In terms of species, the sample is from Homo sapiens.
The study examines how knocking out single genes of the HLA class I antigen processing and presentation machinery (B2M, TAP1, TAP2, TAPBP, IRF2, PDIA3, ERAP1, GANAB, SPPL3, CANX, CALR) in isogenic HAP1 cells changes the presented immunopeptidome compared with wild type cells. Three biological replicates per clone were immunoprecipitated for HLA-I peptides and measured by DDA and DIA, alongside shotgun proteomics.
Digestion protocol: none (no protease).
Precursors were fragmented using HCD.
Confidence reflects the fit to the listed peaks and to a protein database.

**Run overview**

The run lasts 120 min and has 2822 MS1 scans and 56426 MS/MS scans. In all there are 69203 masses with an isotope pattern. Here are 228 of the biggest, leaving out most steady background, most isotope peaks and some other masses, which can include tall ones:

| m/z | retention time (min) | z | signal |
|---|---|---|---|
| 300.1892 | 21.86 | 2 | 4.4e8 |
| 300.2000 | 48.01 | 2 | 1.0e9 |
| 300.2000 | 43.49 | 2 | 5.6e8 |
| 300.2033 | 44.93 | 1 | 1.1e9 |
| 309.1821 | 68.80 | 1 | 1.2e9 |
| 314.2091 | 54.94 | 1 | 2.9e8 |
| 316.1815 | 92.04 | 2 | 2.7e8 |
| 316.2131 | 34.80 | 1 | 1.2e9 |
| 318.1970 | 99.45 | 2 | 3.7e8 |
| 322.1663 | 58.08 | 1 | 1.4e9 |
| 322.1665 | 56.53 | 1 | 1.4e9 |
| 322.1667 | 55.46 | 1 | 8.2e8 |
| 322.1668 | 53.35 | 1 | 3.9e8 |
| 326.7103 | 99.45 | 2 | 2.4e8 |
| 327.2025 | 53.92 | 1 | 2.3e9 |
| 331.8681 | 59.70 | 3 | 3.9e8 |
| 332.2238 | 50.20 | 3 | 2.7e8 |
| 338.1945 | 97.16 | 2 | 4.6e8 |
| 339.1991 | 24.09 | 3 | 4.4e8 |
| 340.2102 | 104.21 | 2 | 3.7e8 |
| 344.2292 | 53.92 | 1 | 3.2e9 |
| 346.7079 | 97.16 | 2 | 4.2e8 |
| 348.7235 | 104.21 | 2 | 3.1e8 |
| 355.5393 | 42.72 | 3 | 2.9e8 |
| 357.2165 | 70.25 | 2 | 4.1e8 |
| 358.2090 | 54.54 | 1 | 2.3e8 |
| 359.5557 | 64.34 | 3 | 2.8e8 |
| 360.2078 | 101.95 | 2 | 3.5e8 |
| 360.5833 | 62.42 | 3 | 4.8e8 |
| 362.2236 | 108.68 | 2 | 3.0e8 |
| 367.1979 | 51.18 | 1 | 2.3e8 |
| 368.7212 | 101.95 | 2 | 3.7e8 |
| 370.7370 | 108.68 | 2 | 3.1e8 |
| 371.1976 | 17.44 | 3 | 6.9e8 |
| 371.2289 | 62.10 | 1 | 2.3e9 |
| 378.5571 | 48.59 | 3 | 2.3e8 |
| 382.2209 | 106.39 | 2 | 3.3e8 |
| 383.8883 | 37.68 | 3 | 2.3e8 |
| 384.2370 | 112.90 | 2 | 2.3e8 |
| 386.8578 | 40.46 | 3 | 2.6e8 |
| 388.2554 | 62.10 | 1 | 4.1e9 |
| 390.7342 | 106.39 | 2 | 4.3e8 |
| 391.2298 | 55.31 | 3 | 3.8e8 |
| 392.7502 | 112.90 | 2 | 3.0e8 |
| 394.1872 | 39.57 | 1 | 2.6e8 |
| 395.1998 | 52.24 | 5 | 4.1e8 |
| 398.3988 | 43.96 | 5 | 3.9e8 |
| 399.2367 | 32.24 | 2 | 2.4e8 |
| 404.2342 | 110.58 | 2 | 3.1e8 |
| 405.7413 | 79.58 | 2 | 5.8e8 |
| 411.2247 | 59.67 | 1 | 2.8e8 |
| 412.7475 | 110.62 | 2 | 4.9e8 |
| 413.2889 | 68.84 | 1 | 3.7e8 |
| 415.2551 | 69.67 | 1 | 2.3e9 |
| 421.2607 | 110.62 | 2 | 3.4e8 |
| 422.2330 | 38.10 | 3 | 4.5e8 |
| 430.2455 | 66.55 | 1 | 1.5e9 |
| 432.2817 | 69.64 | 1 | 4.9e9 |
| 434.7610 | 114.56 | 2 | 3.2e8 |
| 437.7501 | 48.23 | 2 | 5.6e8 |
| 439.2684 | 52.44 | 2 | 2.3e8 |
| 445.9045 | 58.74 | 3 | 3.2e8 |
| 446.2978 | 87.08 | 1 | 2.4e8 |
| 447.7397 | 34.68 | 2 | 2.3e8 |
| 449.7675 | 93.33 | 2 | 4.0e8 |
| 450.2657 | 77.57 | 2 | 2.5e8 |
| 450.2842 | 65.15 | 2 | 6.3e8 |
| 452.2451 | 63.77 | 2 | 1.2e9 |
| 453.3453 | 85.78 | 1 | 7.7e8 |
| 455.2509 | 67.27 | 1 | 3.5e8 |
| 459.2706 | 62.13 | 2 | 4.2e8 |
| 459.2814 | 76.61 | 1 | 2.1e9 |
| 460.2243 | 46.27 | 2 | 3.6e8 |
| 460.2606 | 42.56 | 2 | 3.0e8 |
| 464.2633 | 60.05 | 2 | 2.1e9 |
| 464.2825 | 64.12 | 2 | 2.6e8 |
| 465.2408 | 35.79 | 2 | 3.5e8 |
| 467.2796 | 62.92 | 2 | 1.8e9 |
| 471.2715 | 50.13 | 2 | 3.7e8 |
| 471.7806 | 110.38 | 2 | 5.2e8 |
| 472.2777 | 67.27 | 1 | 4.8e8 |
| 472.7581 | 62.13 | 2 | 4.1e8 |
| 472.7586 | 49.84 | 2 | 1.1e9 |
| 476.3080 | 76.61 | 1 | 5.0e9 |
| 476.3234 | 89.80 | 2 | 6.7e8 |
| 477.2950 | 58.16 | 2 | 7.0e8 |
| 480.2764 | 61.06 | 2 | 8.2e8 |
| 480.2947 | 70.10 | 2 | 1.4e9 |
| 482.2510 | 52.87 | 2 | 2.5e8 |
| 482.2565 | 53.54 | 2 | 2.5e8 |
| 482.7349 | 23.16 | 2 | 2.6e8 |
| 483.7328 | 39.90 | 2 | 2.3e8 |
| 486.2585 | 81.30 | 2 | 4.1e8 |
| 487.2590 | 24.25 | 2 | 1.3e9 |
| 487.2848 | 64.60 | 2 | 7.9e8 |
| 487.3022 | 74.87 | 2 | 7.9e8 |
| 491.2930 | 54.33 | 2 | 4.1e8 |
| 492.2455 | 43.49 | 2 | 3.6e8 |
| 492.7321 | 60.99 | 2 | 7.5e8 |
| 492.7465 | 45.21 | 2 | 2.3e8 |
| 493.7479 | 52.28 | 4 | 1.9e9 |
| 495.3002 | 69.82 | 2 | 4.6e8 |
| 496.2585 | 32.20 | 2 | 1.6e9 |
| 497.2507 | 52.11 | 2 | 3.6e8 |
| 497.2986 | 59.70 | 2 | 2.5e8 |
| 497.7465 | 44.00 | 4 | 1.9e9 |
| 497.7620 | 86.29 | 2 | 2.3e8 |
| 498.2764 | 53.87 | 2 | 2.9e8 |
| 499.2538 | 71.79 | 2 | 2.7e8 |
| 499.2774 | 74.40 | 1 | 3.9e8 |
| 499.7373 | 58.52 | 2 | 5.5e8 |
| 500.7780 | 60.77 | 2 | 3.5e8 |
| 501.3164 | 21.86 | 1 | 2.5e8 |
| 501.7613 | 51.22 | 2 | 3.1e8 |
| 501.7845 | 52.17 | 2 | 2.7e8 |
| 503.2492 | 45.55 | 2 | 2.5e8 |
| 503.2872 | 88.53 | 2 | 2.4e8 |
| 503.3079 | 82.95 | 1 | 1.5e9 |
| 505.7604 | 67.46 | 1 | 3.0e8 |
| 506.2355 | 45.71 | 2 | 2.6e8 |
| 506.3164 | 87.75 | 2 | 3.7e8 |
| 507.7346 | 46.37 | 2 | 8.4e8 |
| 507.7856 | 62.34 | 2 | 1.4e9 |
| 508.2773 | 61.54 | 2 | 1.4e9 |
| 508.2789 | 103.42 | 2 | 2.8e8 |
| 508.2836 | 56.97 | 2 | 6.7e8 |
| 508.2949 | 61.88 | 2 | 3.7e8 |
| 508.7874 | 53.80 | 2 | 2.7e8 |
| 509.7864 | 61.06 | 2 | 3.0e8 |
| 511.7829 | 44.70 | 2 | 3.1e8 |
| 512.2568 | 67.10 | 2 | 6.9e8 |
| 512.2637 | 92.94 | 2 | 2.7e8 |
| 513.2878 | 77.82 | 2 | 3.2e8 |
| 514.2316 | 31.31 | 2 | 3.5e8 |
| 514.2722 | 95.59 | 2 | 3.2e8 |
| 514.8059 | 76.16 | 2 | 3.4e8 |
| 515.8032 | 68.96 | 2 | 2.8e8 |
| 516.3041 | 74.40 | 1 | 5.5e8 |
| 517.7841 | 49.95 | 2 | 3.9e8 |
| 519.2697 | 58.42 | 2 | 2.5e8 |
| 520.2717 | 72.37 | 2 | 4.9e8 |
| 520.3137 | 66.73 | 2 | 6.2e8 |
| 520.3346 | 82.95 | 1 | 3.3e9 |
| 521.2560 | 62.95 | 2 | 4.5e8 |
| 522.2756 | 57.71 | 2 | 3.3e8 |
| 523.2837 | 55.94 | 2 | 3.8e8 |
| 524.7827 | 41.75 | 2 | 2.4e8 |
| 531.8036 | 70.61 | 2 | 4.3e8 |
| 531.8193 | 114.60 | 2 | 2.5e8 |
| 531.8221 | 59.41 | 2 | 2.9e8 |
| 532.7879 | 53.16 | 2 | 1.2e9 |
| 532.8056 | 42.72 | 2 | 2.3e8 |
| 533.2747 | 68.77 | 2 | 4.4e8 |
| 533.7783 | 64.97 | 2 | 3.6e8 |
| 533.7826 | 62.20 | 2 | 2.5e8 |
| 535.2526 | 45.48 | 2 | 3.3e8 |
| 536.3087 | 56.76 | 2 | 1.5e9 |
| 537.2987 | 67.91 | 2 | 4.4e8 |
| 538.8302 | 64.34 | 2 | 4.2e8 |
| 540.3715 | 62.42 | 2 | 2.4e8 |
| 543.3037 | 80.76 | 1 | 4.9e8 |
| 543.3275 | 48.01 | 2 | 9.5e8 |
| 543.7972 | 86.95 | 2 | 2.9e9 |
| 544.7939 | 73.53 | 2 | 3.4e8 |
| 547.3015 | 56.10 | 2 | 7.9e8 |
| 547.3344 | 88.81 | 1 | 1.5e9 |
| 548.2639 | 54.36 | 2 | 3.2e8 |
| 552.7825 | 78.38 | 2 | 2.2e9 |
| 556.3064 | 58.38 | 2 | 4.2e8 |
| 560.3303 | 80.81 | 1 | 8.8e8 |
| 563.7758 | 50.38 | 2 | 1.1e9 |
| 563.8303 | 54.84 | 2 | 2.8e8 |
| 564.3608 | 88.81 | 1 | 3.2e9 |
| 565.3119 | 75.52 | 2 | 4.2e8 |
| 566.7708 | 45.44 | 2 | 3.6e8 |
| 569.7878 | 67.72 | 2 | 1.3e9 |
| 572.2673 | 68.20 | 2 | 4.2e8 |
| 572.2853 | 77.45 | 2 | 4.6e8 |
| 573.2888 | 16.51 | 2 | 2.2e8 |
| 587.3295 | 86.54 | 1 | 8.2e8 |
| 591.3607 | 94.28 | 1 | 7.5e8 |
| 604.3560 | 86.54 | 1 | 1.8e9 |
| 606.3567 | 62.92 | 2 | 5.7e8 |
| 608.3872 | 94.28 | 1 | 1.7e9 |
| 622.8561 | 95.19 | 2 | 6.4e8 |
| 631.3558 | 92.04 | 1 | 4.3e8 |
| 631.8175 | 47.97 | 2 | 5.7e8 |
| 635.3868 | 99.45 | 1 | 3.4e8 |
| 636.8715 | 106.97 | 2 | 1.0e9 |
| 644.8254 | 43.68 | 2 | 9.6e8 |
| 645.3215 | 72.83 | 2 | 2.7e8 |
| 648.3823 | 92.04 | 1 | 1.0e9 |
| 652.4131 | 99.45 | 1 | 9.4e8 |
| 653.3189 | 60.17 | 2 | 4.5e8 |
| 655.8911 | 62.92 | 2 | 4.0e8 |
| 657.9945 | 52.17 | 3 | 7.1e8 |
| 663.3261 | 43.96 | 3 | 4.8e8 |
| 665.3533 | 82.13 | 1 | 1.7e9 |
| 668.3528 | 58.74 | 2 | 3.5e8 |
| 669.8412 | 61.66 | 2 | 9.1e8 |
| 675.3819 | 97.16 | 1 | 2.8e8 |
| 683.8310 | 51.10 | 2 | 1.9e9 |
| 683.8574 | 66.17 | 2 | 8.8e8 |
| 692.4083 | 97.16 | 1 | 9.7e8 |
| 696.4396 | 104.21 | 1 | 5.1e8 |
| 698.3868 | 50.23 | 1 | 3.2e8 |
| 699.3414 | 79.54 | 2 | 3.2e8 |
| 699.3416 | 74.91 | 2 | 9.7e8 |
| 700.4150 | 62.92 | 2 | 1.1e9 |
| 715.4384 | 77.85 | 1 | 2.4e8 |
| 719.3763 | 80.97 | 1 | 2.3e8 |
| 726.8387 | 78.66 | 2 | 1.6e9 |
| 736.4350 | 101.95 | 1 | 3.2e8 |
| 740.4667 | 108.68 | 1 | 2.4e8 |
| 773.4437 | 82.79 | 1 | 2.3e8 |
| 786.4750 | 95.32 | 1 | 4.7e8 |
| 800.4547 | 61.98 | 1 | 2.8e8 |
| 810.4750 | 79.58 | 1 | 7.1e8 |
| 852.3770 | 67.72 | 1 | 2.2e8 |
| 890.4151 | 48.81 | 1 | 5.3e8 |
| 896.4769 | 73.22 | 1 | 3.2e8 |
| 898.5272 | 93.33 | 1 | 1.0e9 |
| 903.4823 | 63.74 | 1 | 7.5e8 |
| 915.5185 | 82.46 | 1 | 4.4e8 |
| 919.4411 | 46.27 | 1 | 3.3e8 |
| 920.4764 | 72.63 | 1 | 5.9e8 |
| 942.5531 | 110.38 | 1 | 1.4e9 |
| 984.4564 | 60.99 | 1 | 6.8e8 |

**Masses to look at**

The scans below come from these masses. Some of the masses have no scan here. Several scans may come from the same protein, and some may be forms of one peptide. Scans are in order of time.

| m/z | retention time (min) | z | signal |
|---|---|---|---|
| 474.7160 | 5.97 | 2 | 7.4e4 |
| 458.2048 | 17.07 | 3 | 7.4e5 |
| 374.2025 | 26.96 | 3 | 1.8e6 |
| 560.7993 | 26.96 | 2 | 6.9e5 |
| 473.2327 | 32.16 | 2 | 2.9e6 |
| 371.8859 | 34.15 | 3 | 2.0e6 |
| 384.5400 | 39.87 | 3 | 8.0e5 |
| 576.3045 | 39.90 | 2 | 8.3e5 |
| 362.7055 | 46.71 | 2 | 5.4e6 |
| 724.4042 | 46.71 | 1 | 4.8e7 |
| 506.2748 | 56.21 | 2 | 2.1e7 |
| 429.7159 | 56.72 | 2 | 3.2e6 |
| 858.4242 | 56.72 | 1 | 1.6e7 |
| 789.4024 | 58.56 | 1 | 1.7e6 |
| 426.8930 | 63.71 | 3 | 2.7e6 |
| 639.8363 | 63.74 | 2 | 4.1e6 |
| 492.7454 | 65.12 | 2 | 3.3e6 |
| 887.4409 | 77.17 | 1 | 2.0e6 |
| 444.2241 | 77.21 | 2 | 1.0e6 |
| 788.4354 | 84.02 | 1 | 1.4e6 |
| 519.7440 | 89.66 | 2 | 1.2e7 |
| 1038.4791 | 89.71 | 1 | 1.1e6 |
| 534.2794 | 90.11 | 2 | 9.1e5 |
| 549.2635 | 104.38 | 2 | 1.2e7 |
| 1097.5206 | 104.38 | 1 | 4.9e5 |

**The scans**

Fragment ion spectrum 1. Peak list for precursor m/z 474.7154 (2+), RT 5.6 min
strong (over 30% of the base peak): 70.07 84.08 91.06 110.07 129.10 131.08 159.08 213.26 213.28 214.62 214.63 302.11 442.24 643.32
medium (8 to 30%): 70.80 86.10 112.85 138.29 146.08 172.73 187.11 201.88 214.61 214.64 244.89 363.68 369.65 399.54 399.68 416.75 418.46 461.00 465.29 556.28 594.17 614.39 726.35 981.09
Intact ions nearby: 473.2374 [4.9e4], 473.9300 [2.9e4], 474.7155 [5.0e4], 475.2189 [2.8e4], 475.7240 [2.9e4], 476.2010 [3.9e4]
Plausible peptides: no confident match

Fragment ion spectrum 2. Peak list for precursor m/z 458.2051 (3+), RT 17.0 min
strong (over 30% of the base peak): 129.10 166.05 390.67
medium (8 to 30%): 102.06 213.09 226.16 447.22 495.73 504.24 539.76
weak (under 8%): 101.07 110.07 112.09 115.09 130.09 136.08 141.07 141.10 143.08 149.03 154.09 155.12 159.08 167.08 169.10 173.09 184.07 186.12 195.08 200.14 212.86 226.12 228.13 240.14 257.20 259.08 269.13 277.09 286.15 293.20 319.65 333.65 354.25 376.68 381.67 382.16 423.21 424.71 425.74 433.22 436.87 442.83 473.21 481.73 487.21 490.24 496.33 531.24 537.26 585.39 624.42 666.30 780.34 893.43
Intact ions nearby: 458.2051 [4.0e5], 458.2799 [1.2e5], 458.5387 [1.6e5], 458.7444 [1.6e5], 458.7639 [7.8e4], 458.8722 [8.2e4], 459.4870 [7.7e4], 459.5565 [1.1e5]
Plausible peptides:
* REHNENLNAEM[Oxidation], probability 99%
Fragment ions:
102.06  imm(E)
110.07  imm(H)
112.09  imm(R-NH3)
166.05  y(1)+
200.14  internal NL-CO
228.13  internal NL
269.13  b(4)++
277.09  y(2)-H2O+
286.15  b(2)+
333.65  b(5)++
381.67  b(6)-H2O++
382.16  b(6)-NH3++
390.67  b(6)++
423.21  b(3)+
436.87  precursor-CH4SO+++
447.22  b(7)++
495.73  b(8)-NH3++
504.24  b(8)++
531.24  b(9)-NH3++
537.26  b(4)+
539.76  b(9)++
666.30  b(5)+
780.34  b(6)+
893.43  b(7)+

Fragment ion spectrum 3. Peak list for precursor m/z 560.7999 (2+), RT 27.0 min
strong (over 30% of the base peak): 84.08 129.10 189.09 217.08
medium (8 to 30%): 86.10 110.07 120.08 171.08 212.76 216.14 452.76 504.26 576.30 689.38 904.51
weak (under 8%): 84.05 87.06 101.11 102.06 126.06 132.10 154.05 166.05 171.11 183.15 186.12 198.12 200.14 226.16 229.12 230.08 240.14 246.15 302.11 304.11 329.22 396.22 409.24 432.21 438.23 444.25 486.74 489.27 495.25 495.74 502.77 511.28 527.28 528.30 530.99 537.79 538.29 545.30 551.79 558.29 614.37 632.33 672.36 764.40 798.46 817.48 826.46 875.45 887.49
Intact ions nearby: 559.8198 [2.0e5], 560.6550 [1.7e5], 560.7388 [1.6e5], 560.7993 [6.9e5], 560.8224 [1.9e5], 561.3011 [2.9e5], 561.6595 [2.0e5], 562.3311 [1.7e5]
Plausible peptides:
* SESKLSKDNL, probability 99%
Fragment ions:
84.05  imm(E-H2O)
84.08  imm(K-NH3)
86.10  imm(L/I)
87.06  imm(N)
101.11  imm(K)
102.06  imm(E)
132.10  y(1)+
189.09  a(2)+
217.08  b(2)+
229.12  y(2)-NH3+
246.15  y(2)+
304.11  b(3)+
329.22  internal SKL
409.24  y(7)++
432.21  b(4)+
438.23  b(8)++
444.25  y(8)-NH3++
452.76  y(8)++
486.74  b(9)-NH3++
489.27  y(4)+
495.25  b(9)++
527.28  b(5)-H2O+
545.30  b(5)+
551.79  precursor-H2O++
558.29  y(5)-H2O+
576.30  y(5)+
632.33  b(6)+
672.36  y(6)-NH3+
689.38  y(6)+
817.48  y(7)+
875.45  b(8)+
887.49  y(8)-NH3+
904.51  y(8)+

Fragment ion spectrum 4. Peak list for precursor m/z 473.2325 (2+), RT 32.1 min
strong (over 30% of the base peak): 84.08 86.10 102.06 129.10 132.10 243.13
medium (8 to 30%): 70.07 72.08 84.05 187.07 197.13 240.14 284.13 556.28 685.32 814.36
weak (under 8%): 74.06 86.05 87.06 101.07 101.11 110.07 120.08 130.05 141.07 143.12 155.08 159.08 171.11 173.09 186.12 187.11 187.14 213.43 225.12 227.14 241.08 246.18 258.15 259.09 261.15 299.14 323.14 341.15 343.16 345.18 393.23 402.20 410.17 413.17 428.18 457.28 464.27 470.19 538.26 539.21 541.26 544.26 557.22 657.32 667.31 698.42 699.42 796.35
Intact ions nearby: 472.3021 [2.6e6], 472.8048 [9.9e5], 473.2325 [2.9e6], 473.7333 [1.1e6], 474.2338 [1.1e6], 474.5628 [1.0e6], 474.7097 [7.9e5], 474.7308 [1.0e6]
Plausible peptides:
* KESGPGEEL, probability 99%
Fragment ions:
70.07  imm(P)
84.05  imm(E-H2O)
84.08  imm(K-NH3)
86.10  imm(L/I)
101.11  a(1)+
102.06  imm(E)
132.10  y(1)+
155.08  internal GP
159.08  internal GE-CO
187.07  internal GE
240.14  b(2)-H2O+
241.08  internal EE-H2O
243.13  y(2)-H2O+
258.15  b(2)+
259.09  internal EE
261.15  y(2)+
284.13  internal PGE
299.14  internal SGPG
341.15  internal GPGE
343.16  b(7)++
345.18  b(3)+
402.20  b(4)+
413.17  internal PGEE
538.26  b(6)-H2O+
544.26  y(5)+
556.28  b(6)+
657.32  a(7)+
667.31  b(7)-H2O+
685.32  b(7)+
796.35  b(8)-H2O+
814.36  b(8)+

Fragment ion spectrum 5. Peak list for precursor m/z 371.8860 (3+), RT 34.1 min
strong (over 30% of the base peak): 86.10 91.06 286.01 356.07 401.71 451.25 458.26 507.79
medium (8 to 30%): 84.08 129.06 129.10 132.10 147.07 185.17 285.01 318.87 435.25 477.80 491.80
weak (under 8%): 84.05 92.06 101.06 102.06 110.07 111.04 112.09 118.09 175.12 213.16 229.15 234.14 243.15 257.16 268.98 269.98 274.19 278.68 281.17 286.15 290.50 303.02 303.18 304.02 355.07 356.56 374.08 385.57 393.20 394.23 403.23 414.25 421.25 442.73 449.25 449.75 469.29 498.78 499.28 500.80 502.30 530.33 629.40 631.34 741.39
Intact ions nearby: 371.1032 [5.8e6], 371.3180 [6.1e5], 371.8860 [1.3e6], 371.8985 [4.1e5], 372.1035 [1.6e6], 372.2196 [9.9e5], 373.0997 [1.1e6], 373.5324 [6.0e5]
Plausible peptides:
* VLNREVERV, probability 99%
Fragment ions:
84.05  imm(E-H2O)
86.10  imm(L/I)
102.06  imm(E)
112.09  imm(R-NH3)
118.09  y(1)+
185.17  a(2)+
213.16  b(2)+
257.16  y(2)-NH3+
274.19  y(2)+
394.23  y(6)++
403.23  y(3)+
442.73  y(7)-NH3++
451.25  y(7)++
498.78  b(8)++
499.28  y(8)-NH3++
502.30  y(4)+
507.79  y(8)++
631.34  y(5)+

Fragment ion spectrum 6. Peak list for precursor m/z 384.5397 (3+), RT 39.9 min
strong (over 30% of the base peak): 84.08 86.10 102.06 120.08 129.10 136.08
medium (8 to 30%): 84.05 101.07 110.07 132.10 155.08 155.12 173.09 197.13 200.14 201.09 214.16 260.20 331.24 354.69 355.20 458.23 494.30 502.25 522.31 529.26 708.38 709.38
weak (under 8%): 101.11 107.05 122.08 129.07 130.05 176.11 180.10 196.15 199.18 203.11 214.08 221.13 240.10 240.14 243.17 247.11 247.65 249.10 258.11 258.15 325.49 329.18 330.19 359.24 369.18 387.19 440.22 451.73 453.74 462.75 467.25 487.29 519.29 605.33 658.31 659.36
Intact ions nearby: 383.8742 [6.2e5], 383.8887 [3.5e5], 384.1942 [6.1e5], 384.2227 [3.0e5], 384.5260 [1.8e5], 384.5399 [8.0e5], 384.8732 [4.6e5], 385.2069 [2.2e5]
Plausible peptides:
* KEEAAEYAKL, probability 99%
Fragment ions:
84.05  imm(E-H2O)
84.08  imm(K-NH3)
86.10  imm(L/I)
101.11  a(1)+
102.06  imm(E)
132.10  y(1)+
136.08  imm(Y)
240.14  b(2)-H2O+
243.17  y(2)-NH3+
247.65  y(4)++
258.15  b(2)+
260.20  y(2)+
331.24  y(3)+
369.18  b(3)-H2O+
387.19  b(3)+
440.22  b(4)-H2O+
458.23  b(4)+
494.30  y(4)+
529.26  b(5)+
605.33  y(5)-H2O+
658.31  b(6)+

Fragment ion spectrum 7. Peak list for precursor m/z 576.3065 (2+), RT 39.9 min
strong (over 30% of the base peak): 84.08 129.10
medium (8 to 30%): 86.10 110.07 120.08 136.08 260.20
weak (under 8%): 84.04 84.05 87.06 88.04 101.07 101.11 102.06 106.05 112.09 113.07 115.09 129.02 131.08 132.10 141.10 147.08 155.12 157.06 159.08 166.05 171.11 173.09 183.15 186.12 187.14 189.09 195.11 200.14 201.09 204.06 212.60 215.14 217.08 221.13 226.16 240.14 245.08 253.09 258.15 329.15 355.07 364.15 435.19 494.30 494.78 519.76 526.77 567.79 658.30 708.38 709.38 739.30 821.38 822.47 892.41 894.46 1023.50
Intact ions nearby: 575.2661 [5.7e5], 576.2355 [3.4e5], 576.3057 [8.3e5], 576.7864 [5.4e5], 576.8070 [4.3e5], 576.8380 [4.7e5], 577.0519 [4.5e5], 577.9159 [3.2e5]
The same neutral mass as scan 6, in a different charge state and at about the same time. Recurring here: that scan's b(2)+, b(6)+, y(1)+, y(2)+ and y(4)+.
Plausible peptides:
* KEEAAEYAKL, probability 99%
Fragment ions:
84.05  imm(E-H2O)
84.08  imm(K-NH3)
86.10  imm(L/I)
101.11  a(1)+
102.06  imm(E)
132.10  y(1)+
136.08  imm(Y)
240.14  b(2)-H2O+
258.15  b(2)+
260.20  y(2)+
494.30  y(4)+
567.79  precursor-NH3++
658.30  b(6)+
821.38  b(7)+
892.41  b(8)+
894.46  y(8)+
1023.50  y(9)+

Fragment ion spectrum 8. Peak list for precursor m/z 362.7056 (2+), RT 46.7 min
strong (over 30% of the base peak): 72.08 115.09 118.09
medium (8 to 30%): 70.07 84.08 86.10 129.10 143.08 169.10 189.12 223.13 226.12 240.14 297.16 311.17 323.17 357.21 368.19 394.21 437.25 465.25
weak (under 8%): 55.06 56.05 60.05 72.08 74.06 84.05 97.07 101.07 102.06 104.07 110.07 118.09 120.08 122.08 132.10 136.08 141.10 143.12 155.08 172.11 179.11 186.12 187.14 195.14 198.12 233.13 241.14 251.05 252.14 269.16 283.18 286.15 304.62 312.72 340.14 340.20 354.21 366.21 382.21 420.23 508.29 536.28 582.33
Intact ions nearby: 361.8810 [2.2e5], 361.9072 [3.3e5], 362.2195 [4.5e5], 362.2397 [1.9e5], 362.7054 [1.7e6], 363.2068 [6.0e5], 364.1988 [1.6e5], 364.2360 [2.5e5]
Plausible peptides:
* AAPGAPAAV, probability 95%
Fragment ions:
70.07  imm(P)
72.08  imm(V)
115.09  a(2)+
118.09  y(1)+
141.10  internal AP-CO
143.08  b(2)+
155.08  internal PG
169.10  internal AP
189.12  y(2)+
226.12  internal APG
240.14  b(3)+
269.16  a(4)+
297.16  b(4)+
311.17  internal APAA
323.17  internal PGAP
340.20  a(5)+
357.21  y(4)+
368.19  b(5)+
394.21  internal PGAPA
437.25  a(6)+
465.25  b(6)+
508.29  a(7)+
536.28  b(7)+
582.33  y(7)+

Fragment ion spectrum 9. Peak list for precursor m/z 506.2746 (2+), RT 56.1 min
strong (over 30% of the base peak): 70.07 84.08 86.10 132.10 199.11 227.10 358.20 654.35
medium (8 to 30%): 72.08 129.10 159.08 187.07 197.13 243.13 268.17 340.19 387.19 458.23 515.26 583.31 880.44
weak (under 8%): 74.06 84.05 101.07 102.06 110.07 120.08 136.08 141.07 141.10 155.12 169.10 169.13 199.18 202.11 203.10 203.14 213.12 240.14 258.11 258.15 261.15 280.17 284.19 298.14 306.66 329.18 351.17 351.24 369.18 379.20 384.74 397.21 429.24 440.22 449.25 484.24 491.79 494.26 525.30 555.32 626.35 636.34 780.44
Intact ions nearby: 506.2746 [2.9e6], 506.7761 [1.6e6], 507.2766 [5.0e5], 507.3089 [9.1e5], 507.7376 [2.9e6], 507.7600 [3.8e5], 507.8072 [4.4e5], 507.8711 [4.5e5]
Plausible peptides:
* KEEPVAPEL, probability 99%
Fragment ions:
70.07  imm(P)
72.08  imm(V)
84.05  imm(E-H2O)
84.08  imm(K-NH3)
86.10  imm(L/I)
102.06  imm(E)
132.10  y(1)+
141.10  internal AP-CO
169.10  internal AP
169.13  internal PV-CO
197.13  internal PV
199.11  internal EP-CO
227.10  internal EP
240.14  b(2)-H2O+
243.13  y(2)-H2O+
258.15  b(2)+
261.15  y(2)+
268.17  internal PVA
298.14  internal APE
340.19  y(3)-H2O+
358.20  y(3)+
369.18  b(3)-H2O+
387.19  b(3)+
397.21  internal EPVA
429.24  y(4)+
484.24  b(4)+
494.26  internal PVAPE
555.32  a(5)+
583.31  b(5)+
626.35  a(6)+
636.34  b(6)-H2O+
654.35  b(6)+
880.44  b(8)+

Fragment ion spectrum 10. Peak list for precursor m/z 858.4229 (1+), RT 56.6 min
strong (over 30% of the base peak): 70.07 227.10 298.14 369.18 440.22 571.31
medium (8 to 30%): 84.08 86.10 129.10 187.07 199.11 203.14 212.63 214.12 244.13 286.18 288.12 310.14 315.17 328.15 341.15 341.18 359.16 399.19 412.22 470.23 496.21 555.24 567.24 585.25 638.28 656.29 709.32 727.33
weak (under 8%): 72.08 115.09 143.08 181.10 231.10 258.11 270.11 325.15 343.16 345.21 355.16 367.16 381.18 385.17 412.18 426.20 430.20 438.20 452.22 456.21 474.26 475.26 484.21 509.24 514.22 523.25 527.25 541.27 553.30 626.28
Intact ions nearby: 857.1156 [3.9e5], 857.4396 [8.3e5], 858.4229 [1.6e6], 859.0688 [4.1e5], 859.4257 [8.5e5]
Plausible peptides:
* GETPEAAAL, probability 99%
Fragment ions:
70.07  imm(P)
86.10  imm(L/I)
187.07  b(2)+
203.14  y(2)+
214.12  internal AAA
288.12  b(3)+
298.14  internal PEA
310.14  internal ETP-H2O
328.15  internal ETP
343.16  internal EAAA
345.21  y(4)+
367.16  b(4)-H2O+
369.18  internal PEAA
385.17  b(4)+
399.19  internal TPEA
440.22  internal PEAAA
474.26  y(5)+
496.21  b(5)-H2O+
514.22  b(5)+
553.30  y(6)-H2O+
567.24  b(6)-H2O+
571.31  y(6)+
585.25  b(6)+
638.28  b(7)-H2O+
656.29  b(7)+
709.32  b(8)-H2O+
727.33  b(8)+

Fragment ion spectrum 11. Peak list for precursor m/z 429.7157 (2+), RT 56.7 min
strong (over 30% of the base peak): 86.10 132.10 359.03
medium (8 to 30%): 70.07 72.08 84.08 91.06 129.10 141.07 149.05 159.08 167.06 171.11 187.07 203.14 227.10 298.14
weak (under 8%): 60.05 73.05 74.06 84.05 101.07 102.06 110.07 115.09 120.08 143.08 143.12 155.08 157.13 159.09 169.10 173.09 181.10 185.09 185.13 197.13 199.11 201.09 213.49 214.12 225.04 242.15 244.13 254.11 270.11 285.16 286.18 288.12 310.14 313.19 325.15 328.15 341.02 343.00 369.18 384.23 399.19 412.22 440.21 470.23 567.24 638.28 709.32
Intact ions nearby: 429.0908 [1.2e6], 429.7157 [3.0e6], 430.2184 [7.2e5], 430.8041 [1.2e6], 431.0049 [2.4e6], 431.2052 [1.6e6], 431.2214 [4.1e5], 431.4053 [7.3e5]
The same neutral mass as scan 10, at another charge and at about the same time. Shared peaks include scan 10's b(2)+, b(3)+ and y(2)+.
Plausible peptides:
* GETPEAAAL, probability 90%
Fragment ions:
70.07  imm(P)
74.06  imm(T)
84.05  imm(E-H2O)
86.10  imm(L/I)
102.06  imm(E)
115.09  internal AA-CO
132.10  y(1)+
143.08  internal AA
159.08  a(2)+
171.11  internal TP-CO
173.09  internal EA-CO
181.10  internal TP-H2O
185.13  y(2)-H2O+
187.07  b(2)+
199.11  internal TP
201.09  internal EA
203.14  y(2)+
214.12  internal AAA
227.10  internal PE
270.11  b(3)-H2O+
288.12  b(3)+
298.14  internal PEA
310.14  internal ETP-H2O
328.15  internal ETP
369.18  internal PEAA
399.19  internal TPEA
440.21  internal PEAAA
567.24  b(6)-H2O+
638.28  b(7)-H2O+
709.32  b(8)-H2O+

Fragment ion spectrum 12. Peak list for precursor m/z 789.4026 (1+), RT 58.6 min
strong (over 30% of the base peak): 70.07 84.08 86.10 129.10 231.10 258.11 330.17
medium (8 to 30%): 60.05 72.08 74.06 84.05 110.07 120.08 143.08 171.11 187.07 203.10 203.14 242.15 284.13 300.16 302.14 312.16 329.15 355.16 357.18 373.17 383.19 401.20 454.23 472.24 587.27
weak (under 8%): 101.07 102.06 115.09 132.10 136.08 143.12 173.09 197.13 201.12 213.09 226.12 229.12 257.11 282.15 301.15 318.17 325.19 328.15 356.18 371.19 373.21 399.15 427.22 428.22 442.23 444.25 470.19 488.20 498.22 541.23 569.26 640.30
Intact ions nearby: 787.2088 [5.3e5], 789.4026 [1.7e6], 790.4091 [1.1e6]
Plausible peptides:
* TEVAADAL, probability 99%
Fragment ions:
72.08  imm(V)
74.06  a(1)+
84.05  imm(E-H2O)
86.10  imm(L/I)
102.06  imm(E)
115.09  internal AA-CO
132.10  y(1)+
143.08  internal AA
143.12  internal VA-CO
171.11  internal VA
187.07  internal AD
201.12  internal EV-CO
203.10  a(2)+
203.14  y(2)+
229.12  internal EV
231.10  b(2)+
242.15  internal VAA
258.11  internal AAD
300.16  y(3)-H2O+
318.17  y(3)+
329.15  internal AADA
330.17  b(3)+
357.18  internal VAAD
371.19  y(4)-H2O+
373.21  a(4)+
383.19  b(4)-H2O+
401.20  b(4)+
442.23  y(5)-H2O+
444.25  a(5)+
454.23  b(5)-H2O+
472.24  b(5)+
569.26  b(6)-H2O+
587.27  b(6)+
640.30  b(7)-H2O+

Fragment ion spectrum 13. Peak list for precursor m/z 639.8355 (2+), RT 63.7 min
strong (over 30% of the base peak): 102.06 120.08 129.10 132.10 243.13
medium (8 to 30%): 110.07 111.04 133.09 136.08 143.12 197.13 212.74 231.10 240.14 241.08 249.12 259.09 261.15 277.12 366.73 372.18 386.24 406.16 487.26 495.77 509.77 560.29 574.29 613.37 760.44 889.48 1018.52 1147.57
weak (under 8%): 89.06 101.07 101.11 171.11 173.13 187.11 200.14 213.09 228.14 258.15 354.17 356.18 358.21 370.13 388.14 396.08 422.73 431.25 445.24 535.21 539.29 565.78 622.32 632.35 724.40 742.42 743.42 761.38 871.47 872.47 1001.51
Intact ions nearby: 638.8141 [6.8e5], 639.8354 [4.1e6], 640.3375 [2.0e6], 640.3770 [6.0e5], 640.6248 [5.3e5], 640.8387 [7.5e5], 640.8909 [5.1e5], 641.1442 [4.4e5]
Plausible peptides:
* KEKNLFEEEL, probability 99%
Fragment ions:
101.11  a(1)+
102.06  imm(E)
120.08  imm(F)
132.10  y(1)+
200.14  internal NL-CO
228.14  internal NL
231.10  internal EE-CO
240.14  b(2)-H2O+
241.08  internal EE-H2O
243.13  y(2)-H2O+
249.12  internal FE-CO
258.15  b(2)+
259.09  internal EE
261.15  y(2)+
277.12  internal FE
370.13  internal EEE-H2O
372.18  y(3)-H2O+
386.24  b(3)+
388.14  internal EEE
406.16  internal FEE
445.24  b(7)++
509.77  b(8)++
535.21  internal FEEE
565.78  b(9)-NH3++
574.29  b(9)++
613.37  b(5)+
742.42  b(6)-H2O+
743.42  b(6)-NH3+
760.44  b(6)+
761.38  y(6)-H2O+
871.47  b(7)-H2O+
872.47  b(7)-H2O+ 13C
889.48  b(7)+
1018.52  b(8)+
1147.57  b(9)+

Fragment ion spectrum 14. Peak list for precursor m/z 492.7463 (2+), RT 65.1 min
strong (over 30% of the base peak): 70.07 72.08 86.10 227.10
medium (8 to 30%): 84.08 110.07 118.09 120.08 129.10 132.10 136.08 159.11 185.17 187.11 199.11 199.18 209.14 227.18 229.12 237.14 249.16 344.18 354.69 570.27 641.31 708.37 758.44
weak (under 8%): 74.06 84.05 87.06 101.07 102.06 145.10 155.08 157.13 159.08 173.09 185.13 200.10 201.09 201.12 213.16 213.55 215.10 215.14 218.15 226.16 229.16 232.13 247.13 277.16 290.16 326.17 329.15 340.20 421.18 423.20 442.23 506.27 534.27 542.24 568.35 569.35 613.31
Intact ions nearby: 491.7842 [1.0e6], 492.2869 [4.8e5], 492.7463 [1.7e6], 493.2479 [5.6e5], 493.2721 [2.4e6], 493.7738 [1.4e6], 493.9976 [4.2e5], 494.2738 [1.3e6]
Plausible peptides:
* HVADFAPEV, probability 99%
Fragment ions:
70.07  imm(P)
72.08  imm(V)
84.05  imm(E-H2O)
102.06  imm(E)
110.07  imm(H)
118.09  y(1)+
120.08  imm(F)
209.14  a(2)+
229.12  y(2)-H2O+
237.14  b(2)+
247.13  y(2)+
290.16  b(3)-H2O+
326.17  y(3)-H2O+
344.18  y(3)+
423.20  b(4)+
570.27  b(5)+
613.31  a(6)+
641.31  b(6)+

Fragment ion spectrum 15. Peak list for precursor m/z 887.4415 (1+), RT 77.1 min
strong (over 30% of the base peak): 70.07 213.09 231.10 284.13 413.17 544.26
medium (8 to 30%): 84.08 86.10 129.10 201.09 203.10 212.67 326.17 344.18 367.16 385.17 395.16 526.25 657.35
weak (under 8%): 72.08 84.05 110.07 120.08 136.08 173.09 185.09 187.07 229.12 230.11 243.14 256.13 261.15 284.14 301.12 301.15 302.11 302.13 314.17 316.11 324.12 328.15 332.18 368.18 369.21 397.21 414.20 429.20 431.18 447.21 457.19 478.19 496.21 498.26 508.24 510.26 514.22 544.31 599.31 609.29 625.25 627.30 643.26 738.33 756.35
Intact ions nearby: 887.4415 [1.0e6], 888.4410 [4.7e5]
Plausible peptides:
* TELPDAEL, probability 99%
Fragment ions:
70.07  imm(P)
84.05  imm(E-H2O)
86.10  imm(L/I)
203.10  a(2)+
231.10  b(2)+
243.14  y(2)-H2O+
261.15  y(2)+
284.13  internal PDA
314.17  y(3)-H2O+
316.11  internal DAE
326.17  internal LPD
332.18  y(3)+
344.18  b(3)+
397.21  internal LPDA
413.17  internal PDAE
429.20  y(4)-H2O+
447.21  y(4)+
526.25  y(5)-H2O+
544.26  y(5)+
599.31  a(6)+
609.29  b(6)-H2O+
627.30  b(6)+
657.35  y(6)+
738.33  b(7)-H2O+
756.35  b(7)+

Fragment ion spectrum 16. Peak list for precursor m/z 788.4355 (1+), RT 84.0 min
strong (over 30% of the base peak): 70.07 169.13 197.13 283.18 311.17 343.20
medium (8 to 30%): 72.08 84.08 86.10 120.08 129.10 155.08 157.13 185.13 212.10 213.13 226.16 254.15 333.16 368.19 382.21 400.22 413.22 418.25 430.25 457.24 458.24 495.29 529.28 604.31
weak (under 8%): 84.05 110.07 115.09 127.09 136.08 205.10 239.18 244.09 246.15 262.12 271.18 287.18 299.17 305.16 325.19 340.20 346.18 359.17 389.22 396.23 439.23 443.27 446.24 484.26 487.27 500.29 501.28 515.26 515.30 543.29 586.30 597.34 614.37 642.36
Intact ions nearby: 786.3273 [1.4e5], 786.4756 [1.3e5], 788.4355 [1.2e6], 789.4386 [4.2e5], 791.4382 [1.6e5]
Plausible peptides:
* ALFGGPVGA, probability 99%
Fragment ions:
70.07  imm(P)
72.08  imm(V)
86.10  imm(L/I)
120.08  imm(F)
157.13  a(2)+
185.13  b(2)+
212.10  internal GGP
246.15  y(3)+
254.15  internal GPV
262.12  internal FGG
311.17  internal GGPV
325.19  y(4)-H2O+
343.20  y(4)+
359.17  internal FGGP
389.22  b(4)+
400.22  y(5)+
418.25  a(5)+
446.24  b(5)+
457.24  y(6)+
515.30  a(6)+
543.29  b(6)+
604.31  y(7)+
614.37  a(7)+
642.36  b(7)+

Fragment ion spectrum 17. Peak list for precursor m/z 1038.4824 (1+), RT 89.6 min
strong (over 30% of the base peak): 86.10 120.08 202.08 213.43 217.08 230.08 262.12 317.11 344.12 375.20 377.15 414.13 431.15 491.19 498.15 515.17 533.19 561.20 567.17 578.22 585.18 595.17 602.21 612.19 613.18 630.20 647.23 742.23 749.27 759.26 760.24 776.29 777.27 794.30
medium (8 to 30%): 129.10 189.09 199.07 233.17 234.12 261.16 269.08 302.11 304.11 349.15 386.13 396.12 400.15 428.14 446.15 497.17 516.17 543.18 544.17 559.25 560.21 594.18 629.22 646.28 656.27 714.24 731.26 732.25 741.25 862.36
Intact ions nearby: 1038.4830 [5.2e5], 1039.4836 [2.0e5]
Plausible peptides:
* SESNDNFLL, probability 99%
Fragment ions:
86.10  imm(L/I)
120.08  imm(F)
189.09  a(2)+
217.08  b(2)+
304.11  b(3)+
317.11  internal SND
344.12  internal NDN
375.20  internal NFL
377.15  internal DNF
400.15  b(4)-H2O+
431.15  internal SNDN
446.15  internal ESND
491.19  internal NDNF
515.17  b(5)-H2O+
533.19  b(5)+
629.22  b(6)-H2O+
630.20  b(6)-NH3+
647.23  b(6)+
776.29  b(7)-H2O+
777.27  b(7)-NH3+
794.30  b(7)+

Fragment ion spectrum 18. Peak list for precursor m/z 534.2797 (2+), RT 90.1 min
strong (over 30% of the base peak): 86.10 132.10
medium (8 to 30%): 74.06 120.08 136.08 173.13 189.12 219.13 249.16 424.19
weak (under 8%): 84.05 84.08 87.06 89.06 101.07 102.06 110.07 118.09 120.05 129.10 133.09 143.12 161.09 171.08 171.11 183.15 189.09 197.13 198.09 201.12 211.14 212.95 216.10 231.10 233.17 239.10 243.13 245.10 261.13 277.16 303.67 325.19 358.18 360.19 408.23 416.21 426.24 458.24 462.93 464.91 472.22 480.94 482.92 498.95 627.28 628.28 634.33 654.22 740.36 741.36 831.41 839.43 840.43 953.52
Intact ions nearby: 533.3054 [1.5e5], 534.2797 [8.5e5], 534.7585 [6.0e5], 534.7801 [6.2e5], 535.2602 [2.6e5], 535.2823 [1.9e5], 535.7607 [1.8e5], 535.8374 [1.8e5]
Plausible peptides:
* YLM[Oxidation]PLNTSI, probability 99%
Fragment ions:
74.06  imm(T)
86.10  imm(L/I)
87.06  imm(N)
132.10  y(1)+
136.08  imm(Y)
161.09  internal TS-CO
171.08  internal TS-H2O
183.15  internal PL-CO
189.09  internal TS
198.09  internal NT-H2O
201.12  y(2)-H2O+
211.14  internal PL
216.10  internal NT
219.13  y(2)+
245.10  internal M[Oxidation]P
249.16  a(2)+
261.13  internal LM[Oxidation]
277.16  b(2)+
325.19  internal PLN
358.18  internal LM[Oxidation]P
360.19  b(3)-CH4SO+
424.19  b(3)+
426.24  internal PLNT
472.22  internal M[Oxidation]PLN
634.33  b(5)+
831.41  b(7)-H2O+

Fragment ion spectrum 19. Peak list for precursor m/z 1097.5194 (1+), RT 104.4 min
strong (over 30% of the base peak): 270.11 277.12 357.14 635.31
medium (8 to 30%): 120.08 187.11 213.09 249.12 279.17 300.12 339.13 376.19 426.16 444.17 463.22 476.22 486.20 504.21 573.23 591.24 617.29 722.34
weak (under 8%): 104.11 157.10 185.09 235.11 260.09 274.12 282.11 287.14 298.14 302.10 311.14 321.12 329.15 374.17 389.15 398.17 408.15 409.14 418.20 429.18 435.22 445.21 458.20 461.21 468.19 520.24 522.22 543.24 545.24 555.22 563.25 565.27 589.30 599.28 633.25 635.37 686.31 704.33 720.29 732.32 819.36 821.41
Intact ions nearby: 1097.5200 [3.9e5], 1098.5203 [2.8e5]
Plausible peptides:
* FEVSPDGSFL, probability 99%
Fragment ions:
120.08  imm(F)
157.10  internal SP-CO
185.09  internal SP
187.11  internal VS
213.09  internal PD
235.11  internal SF
249.12  a(2)+
260.09  internal DGS
270.11  internal PDG
277.12  b(2)+
279.17  y(2)+
282.11  internal SPD-H2O
300.12  internal SPD
357.14  internal SPDG
376.19  b(3)+
435.22  a(4)+
463.22  b(4)+
504.21  internal PDGSF
520.24  y(5)-H2O+
617.29  y(6)-H2O+
635.31  y(6)+
704.33  y(7)-H2O+
722.34  y(7)+
732.32  b(7)+
819.36  b(8)+
821.41  y(8)+

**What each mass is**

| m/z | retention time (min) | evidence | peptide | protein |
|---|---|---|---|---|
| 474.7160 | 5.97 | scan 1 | unknown | - |
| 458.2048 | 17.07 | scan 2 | REHNENLNAEM[Oxidation] | HMMR |
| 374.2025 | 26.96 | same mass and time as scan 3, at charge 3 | SESKLSKDNL | UTP18 |
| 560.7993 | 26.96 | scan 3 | SESKLSKDNL | UTP18 |
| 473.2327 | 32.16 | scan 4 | KESGPGEEL | BBS7 |
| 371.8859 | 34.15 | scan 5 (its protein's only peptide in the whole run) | VLNREVERV | TRAF2 (rests on one peptide) |
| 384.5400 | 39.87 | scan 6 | KEEAAEYAKL | RPS6 |
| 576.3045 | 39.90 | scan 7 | KEEAAEYAKL | RPS6 |
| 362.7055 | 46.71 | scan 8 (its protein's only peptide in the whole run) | AAPGAPAAV | CDKN2A (rests on one peptide) |
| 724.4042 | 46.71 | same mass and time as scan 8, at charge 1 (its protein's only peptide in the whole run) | AAPGAPAAV | CDKN2A (rests on one peptide) |
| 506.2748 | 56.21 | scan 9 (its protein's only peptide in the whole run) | KEEPVAPEL | ZNF653 (rests on one peptide) |
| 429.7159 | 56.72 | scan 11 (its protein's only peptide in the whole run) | GETPEAAAL | NUDT5 (rests on one peptide) |
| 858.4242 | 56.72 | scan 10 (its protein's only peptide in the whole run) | GETPEAAAL | NUDT5 (rests on one peptide) |
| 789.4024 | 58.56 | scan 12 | TEVAADAL | RPS6 |
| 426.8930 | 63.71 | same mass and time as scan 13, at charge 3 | KEKNLFEEEL | HMMR |
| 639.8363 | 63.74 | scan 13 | KEKNLFEEEL | HMMR |
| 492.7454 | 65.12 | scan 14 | HVADFAPEV | EPRS1 |
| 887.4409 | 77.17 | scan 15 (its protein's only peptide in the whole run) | TELPDAEL | CUL5 (rests on one peptide) |
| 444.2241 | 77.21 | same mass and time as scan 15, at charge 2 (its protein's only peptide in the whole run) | TELPDAEL | CUL5 (rests on one peptide) |
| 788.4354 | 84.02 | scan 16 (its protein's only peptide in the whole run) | ALFGGPVGA | CAMTA2 (rests on one peptide) |
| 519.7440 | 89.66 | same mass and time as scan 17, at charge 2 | SESNDNFLL | BBS7 |
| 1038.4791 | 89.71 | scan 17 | SESNDNFLL | BBS7 |
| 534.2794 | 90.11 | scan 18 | YLM[Oxidation]PLNTSI | ITM2A |
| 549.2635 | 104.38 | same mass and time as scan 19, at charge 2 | FEVSPDGSFL | UTP18 |
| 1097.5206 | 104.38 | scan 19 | FEVSPDGSFL | UTP18 |

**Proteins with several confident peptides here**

- Scans 2 and 13: 2 peptides of Hyaluronan mediated motility receptor (HMMR, O75330). These scans cover residues 308-318 and 369-378 of its 724 residues.
- Scans 3 and 19: 2 peptides of U3 small nucleolar RNA-associated protein 18 homolog (UTP18, Q9Y5J1). These scans cover residues 169-178 and 347-356 of its 556 residues.
- Scans 4 and 17: 2 peptides of BBSome complex member BBS7 (BBS7, Q8IWZ6). These scans cover residues 324-332 and 434-442 of its 715 residues.
- Scans 6, 7 and 12: 2 peptides of Small ribosomal subunit protein eS6 (RPS6, P62753). These scans cover residues 34-41 and 203-212 of its 249 residues.